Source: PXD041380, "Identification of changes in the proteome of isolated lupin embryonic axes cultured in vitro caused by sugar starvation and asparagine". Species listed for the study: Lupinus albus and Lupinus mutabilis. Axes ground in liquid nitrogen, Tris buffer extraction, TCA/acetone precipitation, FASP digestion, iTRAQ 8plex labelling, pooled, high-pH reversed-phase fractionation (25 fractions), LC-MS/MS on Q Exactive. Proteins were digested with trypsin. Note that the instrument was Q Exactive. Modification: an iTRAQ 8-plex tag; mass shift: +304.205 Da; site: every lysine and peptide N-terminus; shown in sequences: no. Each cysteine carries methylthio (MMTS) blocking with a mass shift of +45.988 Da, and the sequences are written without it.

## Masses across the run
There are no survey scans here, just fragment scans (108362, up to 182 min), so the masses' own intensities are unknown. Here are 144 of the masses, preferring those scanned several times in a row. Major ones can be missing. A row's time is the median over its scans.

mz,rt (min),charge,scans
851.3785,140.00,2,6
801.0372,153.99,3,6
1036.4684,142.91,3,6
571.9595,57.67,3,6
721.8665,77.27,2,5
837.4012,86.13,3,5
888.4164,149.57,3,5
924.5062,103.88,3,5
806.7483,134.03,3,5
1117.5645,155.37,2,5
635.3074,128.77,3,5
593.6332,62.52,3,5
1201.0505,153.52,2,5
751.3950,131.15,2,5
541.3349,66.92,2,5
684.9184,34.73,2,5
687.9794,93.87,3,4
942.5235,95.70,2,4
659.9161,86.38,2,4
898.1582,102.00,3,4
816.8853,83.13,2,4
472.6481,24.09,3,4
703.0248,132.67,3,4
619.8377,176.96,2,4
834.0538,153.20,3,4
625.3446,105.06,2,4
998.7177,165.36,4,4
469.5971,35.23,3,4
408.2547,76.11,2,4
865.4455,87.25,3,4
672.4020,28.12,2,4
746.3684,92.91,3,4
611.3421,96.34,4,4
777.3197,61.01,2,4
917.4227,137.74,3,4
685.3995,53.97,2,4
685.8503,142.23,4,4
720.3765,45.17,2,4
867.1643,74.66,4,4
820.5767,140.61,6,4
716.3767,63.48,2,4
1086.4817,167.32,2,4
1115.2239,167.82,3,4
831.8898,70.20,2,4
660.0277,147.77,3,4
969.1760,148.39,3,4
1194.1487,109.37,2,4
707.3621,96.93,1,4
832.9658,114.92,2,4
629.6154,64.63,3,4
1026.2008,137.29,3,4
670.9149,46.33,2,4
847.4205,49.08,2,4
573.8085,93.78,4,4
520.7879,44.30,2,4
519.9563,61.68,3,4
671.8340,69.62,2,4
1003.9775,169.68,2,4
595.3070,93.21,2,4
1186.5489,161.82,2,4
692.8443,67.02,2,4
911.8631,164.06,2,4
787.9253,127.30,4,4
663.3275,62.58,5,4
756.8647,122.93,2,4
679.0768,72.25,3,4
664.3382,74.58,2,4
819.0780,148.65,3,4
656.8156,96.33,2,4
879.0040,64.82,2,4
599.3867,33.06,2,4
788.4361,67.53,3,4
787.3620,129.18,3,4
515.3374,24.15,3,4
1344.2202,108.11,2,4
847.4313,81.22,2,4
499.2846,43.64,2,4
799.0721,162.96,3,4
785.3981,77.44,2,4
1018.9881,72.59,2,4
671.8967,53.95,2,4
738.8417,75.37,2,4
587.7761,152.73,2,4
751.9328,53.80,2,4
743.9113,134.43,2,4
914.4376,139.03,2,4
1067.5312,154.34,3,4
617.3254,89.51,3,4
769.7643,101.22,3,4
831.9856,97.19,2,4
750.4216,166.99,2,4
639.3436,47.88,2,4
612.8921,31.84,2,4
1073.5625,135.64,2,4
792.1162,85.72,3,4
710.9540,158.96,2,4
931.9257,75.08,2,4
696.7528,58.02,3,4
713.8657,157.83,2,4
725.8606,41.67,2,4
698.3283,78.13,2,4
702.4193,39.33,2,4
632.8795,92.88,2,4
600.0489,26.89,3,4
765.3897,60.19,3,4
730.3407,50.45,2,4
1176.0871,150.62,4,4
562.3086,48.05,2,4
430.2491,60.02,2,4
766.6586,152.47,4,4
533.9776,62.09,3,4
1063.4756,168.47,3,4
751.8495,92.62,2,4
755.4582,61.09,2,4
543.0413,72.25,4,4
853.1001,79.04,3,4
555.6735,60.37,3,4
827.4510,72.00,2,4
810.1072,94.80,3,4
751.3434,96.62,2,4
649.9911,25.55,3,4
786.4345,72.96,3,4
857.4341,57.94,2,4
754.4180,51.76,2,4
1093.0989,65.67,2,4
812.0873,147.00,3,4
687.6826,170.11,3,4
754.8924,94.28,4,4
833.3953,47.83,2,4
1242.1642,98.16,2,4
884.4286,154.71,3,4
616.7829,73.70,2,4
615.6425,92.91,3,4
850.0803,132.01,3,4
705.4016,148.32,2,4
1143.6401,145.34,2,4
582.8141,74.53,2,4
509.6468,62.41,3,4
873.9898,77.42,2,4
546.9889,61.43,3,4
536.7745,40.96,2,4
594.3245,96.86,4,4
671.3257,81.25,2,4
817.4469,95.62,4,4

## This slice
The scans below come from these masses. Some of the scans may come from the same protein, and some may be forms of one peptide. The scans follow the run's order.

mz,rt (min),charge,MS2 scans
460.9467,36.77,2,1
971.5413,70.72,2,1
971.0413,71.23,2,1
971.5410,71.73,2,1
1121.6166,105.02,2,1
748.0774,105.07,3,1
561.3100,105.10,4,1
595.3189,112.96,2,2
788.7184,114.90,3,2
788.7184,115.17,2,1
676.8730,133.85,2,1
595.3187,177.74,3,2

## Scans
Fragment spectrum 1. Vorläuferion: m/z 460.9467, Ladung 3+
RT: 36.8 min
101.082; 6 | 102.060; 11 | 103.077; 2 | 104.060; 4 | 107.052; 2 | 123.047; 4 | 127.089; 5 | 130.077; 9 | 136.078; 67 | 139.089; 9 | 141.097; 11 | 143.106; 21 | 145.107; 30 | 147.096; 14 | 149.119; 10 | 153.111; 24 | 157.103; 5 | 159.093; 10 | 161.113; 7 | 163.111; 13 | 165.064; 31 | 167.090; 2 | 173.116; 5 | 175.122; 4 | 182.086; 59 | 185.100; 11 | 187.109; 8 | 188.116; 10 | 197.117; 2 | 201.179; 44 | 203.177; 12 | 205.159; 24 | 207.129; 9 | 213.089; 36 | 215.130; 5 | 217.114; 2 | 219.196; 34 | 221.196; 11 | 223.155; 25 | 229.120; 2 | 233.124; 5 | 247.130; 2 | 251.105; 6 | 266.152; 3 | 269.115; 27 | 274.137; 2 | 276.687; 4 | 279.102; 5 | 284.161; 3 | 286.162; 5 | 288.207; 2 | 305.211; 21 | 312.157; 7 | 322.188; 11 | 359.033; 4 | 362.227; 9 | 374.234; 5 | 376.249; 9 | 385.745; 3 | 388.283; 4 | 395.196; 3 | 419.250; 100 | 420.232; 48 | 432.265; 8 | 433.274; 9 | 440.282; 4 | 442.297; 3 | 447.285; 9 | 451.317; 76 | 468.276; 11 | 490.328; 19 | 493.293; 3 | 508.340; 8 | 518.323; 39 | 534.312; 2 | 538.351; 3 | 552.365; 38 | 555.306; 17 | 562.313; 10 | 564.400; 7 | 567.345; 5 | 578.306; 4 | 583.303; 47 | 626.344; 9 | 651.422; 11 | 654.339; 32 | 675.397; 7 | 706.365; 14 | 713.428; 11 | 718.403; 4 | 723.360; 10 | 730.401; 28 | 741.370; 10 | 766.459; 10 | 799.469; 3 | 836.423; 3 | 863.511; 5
Ranking:
  NVPDVTK: very high
Interpreted peaks:
- 276.687: y2++
- 305.211: tag ion
- 312.157: internal VPD
- 419.250: b1+
- 451.317: y1+
- 490.328: a2+
- 518.323: b2+
- 552.365: y2+
- 730.401: b4+
- 766.459: y4+
- 863.511: y5+

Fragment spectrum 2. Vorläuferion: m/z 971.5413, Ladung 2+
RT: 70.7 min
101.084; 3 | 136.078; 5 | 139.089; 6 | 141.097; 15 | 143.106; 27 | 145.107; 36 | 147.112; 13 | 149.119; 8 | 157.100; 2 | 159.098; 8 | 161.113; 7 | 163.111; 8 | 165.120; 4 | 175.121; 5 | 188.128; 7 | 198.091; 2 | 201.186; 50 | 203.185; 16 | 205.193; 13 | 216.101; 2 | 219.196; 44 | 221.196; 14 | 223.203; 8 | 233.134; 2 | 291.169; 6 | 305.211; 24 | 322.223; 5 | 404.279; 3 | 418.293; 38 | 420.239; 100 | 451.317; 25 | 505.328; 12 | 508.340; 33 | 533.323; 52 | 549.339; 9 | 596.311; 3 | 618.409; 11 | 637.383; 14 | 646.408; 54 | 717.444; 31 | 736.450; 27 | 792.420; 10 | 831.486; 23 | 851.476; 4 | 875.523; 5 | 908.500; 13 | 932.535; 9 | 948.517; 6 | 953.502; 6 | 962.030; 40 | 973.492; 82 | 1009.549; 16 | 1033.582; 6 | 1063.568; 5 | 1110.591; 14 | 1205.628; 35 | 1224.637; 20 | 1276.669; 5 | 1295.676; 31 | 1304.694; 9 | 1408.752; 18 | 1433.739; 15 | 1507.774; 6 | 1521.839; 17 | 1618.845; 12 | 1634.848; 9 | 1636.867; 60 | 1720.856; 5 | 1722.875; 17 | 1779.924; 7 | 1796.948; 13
Ranking:
  DIIANGLYGLRFER as its M+1 isotope: very low
Interpreted peaks:
- 136.078: Imm-Y
- 175.121: y1+
- 305.211: tag ion
- 420.239: b1+
- 505.328: a2+
- 533.323: b2+
- 618.409: a3+
- 646.408: b3+
- 717.444: b4+
- 831.486: b5+
- 962.030: parent-H2O++
- 1110.591: y9+
- 1224.637: y10+
- 1295.676: y11+
- 1408.752: y12+
- 1521.839: y13+

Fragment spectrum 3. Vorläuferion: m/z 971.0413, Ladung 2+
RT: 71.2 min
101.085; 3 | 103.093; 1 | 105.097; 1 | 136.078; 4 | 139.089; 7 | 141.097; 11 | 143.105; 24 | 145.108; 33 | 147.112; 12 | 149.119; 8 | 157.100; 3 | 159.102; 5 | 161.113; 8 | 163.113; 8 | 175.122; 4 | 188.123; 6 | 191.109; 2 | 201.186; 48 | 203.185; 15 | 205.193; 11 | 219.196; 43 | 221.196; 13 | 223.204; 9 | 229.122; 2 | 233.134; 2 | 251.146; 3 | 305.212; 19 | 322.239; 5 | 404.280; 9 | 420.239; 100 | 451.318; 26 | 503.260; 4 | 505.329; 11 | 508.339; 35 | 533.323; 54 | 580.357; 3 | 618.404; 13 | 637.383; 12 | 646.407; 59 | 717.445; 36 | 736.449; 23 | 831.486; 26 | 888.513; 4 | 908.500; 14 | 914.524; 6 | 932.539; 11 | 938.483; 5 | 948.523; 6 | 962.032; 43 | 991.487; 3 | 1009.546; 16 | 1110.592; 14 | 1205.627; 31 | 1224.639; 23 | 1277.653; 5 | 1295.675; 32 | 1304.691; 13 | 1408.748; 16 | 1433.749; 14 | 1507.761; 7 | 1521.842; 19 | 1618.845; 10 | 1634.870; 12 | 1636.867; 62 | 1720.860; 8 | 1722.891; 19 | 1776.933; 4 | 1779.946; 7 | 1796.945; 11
Ranking:
  DIIANGLYGLRFER: low
Interpreted peaks:
- 136.078: Imm-Y
- 175.122: y1+
- 305.212: tag ion
- 420.239: b1+
- 505.329: a2+
- 533.323: b2+
- 618.404: a3+
- 646.407: b3+
- 717.445: b4+
- 831.486: b5+
- 888.513: b6+
- 962.032: parent-H2O++
- 1110.592: y9+
- 1224.639: y10+
- 1277.653: y11-H2O+
- 1295.675: y11+
- 1408.748: y12+
- 1521.842: y13+

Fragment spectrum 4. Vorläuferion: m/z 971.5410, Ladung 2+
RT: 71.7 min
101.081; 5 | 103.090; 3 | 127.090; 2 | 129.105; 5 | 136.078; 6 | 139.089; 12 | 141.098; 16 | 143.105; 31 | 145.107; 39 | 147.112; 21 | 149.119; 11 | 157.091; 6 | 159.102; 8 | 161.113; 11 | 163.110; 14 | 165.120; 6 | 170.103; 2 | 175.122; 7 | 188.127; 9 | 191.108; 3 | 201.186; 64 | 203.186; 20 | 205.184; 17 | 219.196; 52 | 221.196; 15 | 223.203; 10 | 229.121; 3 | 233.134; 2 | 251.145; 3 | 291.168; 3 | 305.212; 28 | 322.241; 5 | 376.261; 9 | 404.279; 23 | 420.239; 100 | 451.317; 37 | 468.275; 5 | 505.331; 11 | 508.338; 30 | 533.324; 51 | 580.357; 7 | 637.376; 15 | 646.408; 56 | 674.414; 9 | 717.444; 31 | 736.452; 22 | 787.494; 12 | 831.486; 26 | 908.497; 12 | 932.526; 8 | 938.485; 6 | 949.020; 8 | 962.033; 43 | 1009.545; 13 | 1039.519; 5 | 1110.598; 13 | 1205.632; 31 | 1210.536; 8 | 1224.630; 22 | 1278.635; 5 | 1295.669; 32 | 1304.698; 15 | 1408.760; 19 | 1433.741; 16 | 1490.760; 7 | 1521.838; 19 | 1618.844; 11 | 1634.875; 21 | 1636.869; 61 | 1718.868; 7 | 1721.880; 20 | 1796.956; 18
Ranking:
  DIIANGLYGLRFER as its M+1 isotope: very low
Interpreted peaks:
- 136.078: Imm-Y
- 175.122: y1+
- 305.212: tag ion
- 420.239: b1+
- 505.331: a2+
- 533.324: b2+
- 646.408: b3+
- 717.444: b4+
- 831.486: b5+
- 962.033: parent-H2O++
- 1110.598: y9+
- 1224.630: y10+
- 1278.635: y11-NH3+
- 1295.669: y11+
- 1408.760: y12+
- 1521.838: y13+

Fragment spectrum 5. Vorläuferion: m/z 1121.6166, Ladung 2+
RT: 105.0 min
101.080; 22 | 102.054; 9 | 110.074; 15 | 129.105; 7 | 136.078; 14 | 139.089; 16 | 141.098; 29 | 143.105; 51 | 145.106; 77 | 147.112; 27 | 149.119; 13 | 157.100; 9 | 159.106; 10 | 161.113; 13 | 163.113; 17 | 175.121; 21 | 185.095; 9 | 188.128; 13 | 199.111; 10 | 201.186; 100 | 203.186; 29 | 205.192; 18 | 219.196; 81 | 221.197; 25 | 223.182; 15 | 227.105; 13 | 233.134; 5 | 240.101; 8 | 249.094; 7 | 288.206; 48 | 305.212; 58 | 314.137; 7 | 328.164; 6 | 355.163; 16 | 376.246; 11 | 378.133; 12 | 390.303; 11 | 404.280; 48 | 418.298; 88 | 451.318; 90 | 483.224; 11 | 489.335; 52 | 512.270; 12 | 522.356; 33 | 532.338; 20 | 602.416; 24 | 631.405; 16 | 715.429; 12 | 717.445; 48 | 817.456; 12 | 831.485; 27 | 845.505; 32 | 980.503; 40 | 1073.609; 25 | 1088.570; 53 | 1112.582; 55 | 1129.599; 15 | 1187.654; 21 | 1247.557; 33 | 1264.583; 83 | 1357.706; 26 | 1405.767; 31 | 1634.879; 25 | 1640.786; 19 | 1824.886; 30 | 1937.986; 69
Ranking:
  LALDNLENFQEEAK: very high
Interpreted peaks:
- 102.054: Imm-E
- 305.212: tag ion
- 390.303: a1+
- 418.298: b1+
- 451.318: y1+
- 489.335: b2+
- 522.356: y2+
- 602.416: b3+
- 717.445: b4+
- 831.485: b5+
- 1073.609: b7+
- 1187.654: b8+
- 1640.786: y11+

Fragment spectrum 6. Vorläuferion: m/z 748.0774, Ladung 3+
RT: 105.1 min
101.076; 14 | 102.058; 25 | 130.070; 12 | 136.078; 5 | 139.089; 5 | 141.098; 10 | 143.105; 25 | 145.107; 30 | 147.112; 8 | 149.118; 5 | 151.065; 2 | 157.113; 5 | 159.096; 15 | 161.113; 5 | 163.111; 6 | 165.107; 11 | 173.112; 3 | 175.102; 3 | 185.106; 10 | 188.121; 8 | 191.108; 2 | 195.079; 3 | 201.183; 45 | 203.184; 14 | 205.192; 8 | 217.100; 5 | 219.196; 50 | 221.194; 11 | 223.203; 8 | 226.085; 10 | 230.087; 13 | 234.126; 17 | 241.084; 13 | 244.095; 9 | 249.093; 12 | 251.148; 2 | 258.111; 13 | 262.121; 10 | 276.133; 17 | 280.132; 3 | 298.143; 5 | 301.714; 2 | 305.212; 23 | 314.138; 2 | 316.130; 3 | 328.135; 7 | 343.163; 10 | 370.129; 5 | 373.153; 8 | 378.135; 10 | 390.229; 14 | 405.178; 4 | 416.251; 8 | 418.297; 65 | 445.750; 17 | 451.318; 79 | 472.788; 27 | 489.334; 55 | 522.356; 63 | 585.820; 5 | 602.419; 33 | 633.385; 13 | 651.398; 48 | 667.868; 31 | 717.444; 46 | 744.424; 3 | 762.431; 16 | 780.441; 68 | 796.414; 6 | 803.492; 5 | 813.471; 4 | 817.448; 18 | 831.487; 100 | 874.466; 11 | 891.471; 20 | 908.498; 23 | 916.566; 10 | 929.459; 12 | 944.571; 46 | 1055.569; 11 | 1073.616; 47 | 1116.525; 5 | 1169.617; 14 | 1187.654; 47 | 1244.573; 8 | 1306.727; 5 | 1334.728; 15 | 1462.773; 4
Same neutral mass as scan 5, at another charge and at about the same time. Recurring here: that scan's b2+, b3+, b4+, b5+, b7+, b8+, y1+ and y2+.
Ranking:
  LALDNLENFQEEAK: very high
Interpreted peaks:
- 234.126: internal NF-CO
- 244.095: internal EN
- 258.111: internal QE
- 262.121: internal NF
- 276.133: internal FQ
- 305.212: tag ion
- 343.163: internal LDN
- 405.178: internal FQE
- 418.297: b1+
- 445.750: y5-H2O++
- 451.318: y1+
- 489.334: b2+
- 522.356: y2+
- 602.419: b3+
- 633.385: y3-H2O+
- 651.398: y3+
- 717.444: b4+
- 762.431: y4-H2O+
- 780.441: y4+
- 803.492: a5+
- 813.471: b5-H2O+
- 831.487: b5+
- 891.471: y5-NH3+
- 908.498: y5+
- 944.571: b6+
- 1055.569: y6+
- 1073.616: b7+
- 1169.617: y7+
- 1187.654: b8+
- 1306.727: a9+
- 1334.728: b9+
- 1462.773: b10+

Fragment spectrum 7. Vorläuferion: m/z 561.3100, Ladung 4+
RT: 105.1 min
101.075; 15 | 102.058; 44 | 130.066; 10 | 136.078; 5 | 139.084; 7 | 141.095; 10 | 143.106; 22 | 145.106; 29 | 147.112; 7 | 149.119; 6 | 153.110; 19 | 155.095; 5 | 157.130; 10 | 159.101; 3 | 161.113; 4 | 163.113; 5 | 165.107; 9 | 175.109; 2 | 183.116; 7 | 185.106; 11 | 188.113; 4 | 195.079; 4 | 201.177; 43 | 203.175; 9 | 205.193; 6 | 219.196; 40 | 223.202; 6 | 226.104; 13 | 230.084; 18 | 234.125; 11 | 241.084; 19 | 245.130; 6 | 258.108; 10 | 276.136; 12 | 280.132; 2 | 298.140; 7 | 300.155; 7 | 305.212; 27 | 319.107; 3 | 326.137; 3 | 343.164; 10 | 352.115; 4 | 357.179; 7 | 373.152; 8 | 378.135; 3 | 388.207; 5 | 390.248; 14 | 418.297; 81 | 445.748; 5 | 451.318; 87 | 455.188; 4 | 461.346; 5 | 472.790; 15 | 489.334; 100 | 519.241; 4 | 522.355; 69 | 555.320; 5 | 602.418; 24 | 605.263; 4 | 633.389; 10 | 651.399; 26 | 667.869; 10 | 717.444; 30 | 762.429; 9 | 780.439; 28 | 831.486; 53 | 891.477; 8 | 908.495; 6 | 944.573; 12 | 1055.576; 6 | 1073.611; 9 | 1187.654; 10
Same neutral mass as scan 6, at another charge and at about the same time. The peaks in common include scan 6's b7+, b8+, y1+, y2+, y3+, y4+, y5+ and y6+.
Ranking:
  LALDNLENFQEEAK: very high
Interpreted peaks:
- 258.108: internal QE
- 276.136: internal FQ
- 300.155: internal ALD
- 305.212: tag ion
- 343.164: internal LDN
- 357.179: internal NLE
- 418.297: b1+
- 445.748: y5-H2O++
- 451.318: y1+
- 489.334: b2+
- 522.355: y2+
- 602.418: b3+
- 633.389: y3-H2O+
- 651.399: y3+
- 717.444: b4+
- 762.429: y4-H2O+
- 780.439: y4+
- 831.486: b5+
- 891.477: y5-NH3+
- 908.495: y5+
- 944.573: b6+
- 1055.576: y6+
- 1073.611: b7+
- 1187.654: b8+

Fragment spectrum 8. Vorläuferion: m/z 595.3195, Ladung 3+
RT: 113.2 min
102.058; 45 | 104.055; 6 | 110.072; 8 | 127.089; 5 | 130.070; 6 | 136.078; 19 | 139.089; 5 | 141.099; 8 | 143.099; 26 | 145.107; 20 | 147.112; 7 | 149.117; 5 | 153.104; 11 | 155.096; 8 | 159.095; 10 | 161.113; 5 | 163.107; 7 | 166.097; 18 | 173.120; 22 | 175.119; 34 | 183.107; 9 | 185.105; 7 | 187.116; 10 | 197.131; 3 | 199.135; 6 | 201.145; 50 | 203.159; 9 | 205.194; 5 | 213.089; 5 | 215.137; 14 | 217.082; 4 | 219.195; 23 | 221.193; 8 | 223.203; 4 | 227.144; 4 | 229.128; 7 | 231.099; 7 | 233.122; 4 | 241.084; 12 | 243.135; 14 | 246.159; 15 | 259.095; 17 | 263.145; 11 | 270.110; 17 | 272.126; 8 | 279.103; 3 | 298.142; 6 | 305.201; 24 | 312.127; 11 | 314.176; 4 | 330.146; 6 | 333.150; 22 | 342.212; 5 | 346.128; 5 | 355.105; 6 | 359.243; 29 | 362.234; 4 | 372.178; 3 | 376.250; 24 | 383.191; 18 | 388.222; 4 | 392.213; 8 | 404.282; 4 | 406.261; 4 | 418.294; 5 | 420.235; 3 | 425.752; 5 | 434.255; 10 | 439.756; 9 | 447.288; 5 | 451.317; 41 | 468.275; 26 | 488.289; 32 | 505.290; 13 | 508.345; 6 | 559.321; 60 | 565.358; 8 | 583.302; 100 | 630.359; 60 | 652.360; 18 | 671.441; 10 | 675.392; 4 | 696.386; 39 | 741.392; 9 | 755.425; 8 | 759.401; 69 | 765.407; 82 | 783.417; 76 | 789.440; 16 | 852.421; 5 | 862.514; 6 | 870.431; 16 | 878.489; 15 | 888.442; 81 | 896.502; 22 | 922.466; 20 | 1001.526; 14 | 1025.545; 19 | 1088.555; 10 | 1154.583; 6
Ranking:
  YDLSIEEAAELAR: very high
Interpreted peaks:
- 136.078: Imm-Y
- 175.119: y1+
- 215.137: internal IE-CO
- 229.128: y2-NH3+
- 231.099: internal EE-CO
- 241.084: internal EE-H2O
- 243.135: internal IE
- 246.159: y2+
- 259.095: internal EE
- 272.126: internal EAA
- 342.212: y3-NH3+
- 359.243: y3+
- 372.178: internal IEE
- 468.275: b1+
- 488.289: y4+
- 559.321: y5+
- 583.302: b2+
- 630.359: y6+
- 696.386: b3+
- 741.392: y7-H2O+
- 755.425: a4+
- 759.401: y7+
- 765.407: b4-H2O+
- 783.417: b4+
- 870.431: y8-H2O+
- 878.489: b5-H2O+
- 888.442: y8+
- 896.502: b5+
- 1001.526: y9+
- 1025.545: b6+
- 1088.555: y10+
- 1154.583: b7+

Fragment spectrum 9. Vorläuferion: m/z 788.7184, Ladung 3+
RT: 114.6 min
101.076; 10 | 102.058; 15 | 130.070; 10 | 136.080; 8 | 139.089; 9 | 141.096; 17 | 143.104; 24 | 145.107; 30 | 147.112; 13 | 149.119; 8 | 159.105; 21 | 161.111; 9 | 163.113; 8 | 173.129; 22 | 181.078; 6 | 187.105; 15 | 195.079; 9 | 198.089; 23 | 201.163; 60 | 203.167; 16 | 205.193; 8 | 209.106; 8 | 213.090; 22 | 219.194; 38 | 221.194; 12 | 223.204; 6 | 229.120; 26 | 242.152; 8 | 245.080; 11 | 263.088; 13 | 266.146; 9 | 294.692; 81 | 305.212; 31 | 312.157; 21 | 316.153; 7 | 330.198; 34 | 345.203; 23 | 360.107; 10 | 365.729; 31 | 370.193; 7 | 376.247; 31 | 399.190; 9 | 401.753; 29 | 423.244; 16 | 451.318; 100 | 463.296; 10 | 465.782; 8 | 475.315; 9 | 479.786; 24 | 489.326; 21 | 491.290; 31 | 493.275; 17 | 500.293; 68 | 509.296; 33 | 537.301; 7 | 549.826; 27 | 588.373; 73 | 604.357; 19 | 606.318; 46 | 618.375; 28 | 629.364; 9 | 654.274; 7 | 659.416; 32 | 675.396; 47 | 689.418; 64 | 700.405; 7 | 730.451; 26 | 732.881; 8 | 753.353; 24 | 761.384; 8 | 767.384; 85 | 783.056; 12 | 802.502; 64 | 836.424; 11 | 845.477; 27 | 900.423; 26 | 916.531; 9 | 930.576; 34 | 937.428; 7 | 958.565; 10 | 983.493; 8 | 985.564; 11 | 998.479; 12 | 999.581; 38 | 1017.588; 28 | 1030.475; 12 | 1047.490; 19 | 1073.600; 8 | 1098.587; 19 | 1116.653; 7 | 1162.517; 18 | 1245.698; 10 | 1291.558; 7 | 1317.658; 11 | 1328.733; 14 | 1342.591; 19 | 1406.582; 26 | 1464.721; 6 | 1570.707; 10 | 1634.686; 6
Ranking:
  WDM[Oxidation]FFDEDLDAAHK: very high
Interpreted peaks:
- 294.692: y2++
- 305.212: tag ion
- 365.729: y4++
- 423.244: y5++
- 451.318: y1+
- 463.296: a1+
- 479.786: y6++
- 491.290: b1+
- 537.301: y7++
- 588.373: y2+
- 606.318: b2+
- 659.416: y3+
- 730.451: y4+
- 732.881: y10++
- 753.353: b3+
- 767.384: parent-CH4SO+++
- 783.056: parent-NH3+++
- 836.424: b4-CH4SO+
- 845.477: y5+
- 900.423: b4+
- 937.428: y13++
- 958.565: y6+
- 983.493: b5-CH4SO+
- 1047.490: b5+
- 1073.600: y7+
- 1162.517: b6+
- 1291.558: b7+
- 1317.658: y9+
- 1342.591: b8-CH4SO+
- 1406.582: b8+
- 1464.721: y10+
- 1570.707: b10-CH4SO+
- 1634.686: b10+

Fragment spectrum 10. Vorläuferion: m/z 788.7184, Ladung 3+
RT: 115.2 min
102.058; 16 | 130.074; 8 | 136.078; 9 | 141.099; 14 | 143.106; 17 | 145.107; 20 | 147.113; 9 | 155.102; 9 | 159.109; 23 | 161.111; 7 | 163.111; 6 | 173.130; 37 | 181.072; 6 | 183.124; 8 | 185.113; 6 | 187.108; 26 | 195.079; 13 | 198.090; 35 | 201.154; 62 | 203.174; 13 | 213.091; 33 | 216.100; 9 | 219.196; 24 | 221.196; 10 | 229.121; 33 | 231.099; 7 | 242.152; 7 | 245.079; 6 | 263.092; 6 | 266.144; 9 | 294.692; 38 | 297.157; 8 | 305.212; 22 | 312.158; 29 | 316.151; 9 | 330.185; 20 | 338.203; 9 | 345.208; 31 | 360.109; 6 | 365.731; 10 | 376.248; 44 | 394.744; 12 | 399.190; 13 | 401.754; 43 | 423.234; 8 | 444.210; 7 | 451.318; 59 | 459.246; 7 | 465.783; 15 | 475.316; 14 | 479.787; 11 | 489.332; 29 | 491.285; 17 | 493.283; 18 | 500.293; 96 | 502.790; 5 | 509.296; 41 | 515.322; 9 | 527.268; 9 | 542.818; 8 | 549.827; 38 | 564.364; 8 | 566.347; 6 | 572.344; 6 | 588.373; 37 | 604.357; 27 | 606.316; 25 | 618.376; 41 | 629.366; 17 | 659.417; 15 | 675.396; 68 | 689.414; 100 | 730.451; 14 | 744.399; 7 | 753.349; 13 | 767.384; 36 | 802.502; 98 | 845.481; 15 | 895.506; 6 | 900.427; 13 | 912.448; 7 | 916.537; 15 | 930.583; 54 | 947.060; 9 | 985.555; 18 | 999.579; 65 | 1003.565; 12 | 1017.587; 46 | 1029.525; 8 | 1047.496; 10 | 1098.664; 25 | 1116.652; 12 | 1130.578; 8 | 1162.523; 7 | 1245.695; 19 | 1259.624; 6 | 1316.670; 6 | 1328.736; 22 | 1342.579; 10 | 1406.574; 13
Same precursor as scan 9. Recurring here: scan 9's y1+, y2+, y2++, y3+, y4+, y4++, y5+ and y6++.
Ranking:
  WDM[Oxidation]FFDEDLDAAHK: high
Interpreted peaks:
- 294.692: y2++
- 305.212: tag ion
- 365.731: y4++
- 451.318: y1+
- 479.787: y6++
- 491.285: b1+
- 588.373: y2+
- 606.316: b2+
- 659.417: y3+
- 730.451: y4+
- 753.349: b3+
- 767.384: parent-CH4SO+++
- 845.481: y5+
- 900.427: b4+
- 1047.496: b5+
- 1162.523: b6+
- 1406.574: b8+

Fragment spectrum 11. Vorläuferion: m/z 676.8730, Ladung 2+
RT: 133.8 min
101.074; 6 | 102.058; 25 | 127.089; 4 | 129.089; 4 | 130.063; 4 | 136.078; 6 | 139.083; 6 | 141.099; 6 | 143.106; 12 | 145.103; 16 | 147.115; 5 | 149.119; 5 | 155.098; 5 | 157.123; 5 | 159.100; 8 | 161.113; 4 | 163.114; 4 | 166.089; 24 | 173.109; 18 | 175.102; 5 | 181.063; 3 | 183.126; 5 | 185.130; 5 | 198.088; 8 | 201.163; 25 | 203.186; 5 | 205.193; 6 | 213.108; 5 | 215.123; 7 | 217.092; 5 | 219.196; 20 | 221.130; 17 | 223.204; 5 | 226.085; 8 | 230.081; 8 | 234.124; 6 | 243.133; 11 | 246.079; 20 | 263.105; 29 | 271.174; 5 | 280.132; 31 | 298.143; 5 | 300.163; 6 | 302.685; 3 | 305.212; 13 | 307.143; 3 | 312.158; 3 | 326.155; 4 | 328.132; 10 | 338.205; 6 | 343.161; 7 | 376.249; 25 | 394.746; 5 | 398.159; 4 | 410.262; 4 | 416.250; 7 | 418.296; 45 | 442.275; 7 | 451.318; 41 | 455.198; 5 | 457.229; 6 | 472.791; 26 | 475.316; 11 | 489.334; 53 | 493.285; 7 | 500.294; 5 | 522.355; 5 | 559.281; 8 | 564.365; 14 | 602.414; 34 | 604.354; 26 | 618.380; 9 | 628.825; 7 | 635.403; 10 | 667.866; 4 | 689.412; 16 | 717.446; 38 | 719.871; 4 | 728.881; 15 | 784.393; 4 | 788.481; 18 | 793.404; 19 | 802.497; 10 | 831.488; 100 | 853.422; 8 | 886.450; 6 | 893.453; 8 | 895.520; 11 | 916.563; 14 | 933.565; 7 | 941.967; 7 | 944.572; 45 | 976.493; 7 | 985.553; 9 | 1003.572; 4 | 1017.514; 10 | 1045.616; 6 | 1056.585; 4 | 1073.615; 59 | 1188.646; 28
Compared with scan 6, the neutral mass is about 889.48 Da lighter. The peaks in common include that scan's b1+, b2+, b3+, b4+, b5+, b6+ and b7+. Shifted by that mass: scan 6's y6+ to 166.089 (y1+ here), y7+ to 280.132 (y2+ here).
Ranking:
  LALDNLENF: very high
Interpreted peaks:
- 166.089: y1+
- 263.105: y2-NH3+
- 280.132: y2+
- 305.212: tag ion
- 343.161: internal LDN
- 418.296: b1+
- 489.334: b2+
- 602.414: b3+
- 667.866: parent-H2O++
- 717.446: b4+
- 831.488: b5+
- 944.572: b6+
- 1045.616: a7+
- 1056.585: b7-NH3+
- 1073.615: b7+

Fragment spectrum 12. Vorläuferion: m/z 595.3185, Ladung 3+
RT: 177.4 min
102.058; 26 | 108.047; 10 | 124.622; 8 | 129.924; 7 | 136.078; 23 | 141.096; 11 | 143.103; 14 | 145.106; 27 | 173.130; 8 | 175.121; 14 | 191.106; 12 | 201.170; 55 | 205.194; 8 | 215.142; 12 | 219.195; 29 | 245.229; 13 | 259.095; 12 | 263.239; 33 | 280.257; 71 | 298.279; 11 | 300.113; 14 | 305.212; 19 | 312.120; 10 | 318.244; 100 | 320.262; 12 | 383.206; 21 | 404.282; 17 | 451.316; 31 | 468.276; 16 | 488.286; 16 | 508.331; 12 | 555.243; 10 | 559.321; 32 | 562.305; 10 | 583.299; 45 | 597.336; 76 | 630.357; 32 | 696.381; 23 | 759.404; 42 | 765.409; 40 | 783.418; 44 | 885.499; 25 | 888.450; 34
The same precursor as scan 8, but 64 min later. Shared peaks include scan 8's b3+, b4+, y1+, y4+, y5+, y6+, y7+ and y8+.
Ranking:
  YDLSIEEAAELAR: very high
Interpreted peaks:
- 136.078: Imm-Y
- 175.121: y1+
- 305.212: tag ion
- 468.276: b1+
- 488.286: y4+
- 559.321: y5+
- 583.299: b2+
- 630.357: y6+
- 696.381: b3+
- 759.404: y7+
- 765.409: b4-H2O+
- 783.418: b4+
- 888.450: y8+

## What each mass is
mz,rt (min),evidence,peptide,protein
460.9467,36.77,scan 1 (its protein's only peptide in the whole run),NVPDVTK,"Putative PLC-like phosphodiesterase, TIM beta/alpha-barrel domain-containing protein (A0A6A5MFM0) (rests on one peptide)"
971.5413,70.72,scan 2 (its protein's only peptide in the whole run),DIIANGLYGLRFER as its M+1 isotope (only a guess),"Uncharacterized protein (A0AAV1XDV3), if the peptide is right (rests on one peptide)"
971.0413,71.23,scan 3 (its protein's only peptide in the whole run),DIIANGLYGLRFER (uncertain),"Uncharacterized protein (A0AAV1XDV3), if the peptide is right (rests on one peptide)"
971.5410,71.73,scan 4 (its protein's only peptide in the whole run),DIIANGLYGLRFER as its M+1 isotope (only a guess),"Uncharacterized protein (A0AAV1XDV3), if the peptide is right (rests on one peptide)"
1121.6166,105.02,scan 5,LALDNLENFQEEAK,Ribonuclease (A0AAV1XDG0)
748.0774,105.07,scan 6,LALDNLENFQEEAK,Ribonuclease (A0AAV1XDG0)
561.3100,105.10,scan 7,LALDNLENFQEEAK,Ribonuclease (A0AAV1XDG0)
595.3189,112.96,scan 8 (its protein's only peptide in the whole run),YDLSIEEAAELAR,Proteasome subunit beta (A0AAV1Y801) (rests on one peptide)
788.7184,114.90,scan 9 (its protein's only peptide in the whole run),WDM[Oxidation]FFDEDLDAAHK,Cupin type-2 domain-containing protein (A0AAV1WQL4) (rests on one peptide)
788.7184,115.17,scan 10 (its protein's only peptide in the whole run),WDM[Oxidation]FFDEDLDAAHK,Cupin type-2 domain-containing protein (A0AAV1WQL4) (rests on one peptide)
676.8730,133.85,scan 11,LALDNLENF,Ribonuclease (A0AAV1XDG0)
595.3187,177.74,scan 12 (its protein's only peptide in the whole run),YDLSIEEAAELAR,Proteasome subunit beta (A0AAV1Y801) (rests on one peptide)

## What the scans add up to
- Scans 5, 6, 7 and 11: 2 peptides of Ribonuclease (LLUT_LOCUS20849, A0AAV1XDG0, Lupinus luteus). These scans cover residues 941-954 of its 983 residues.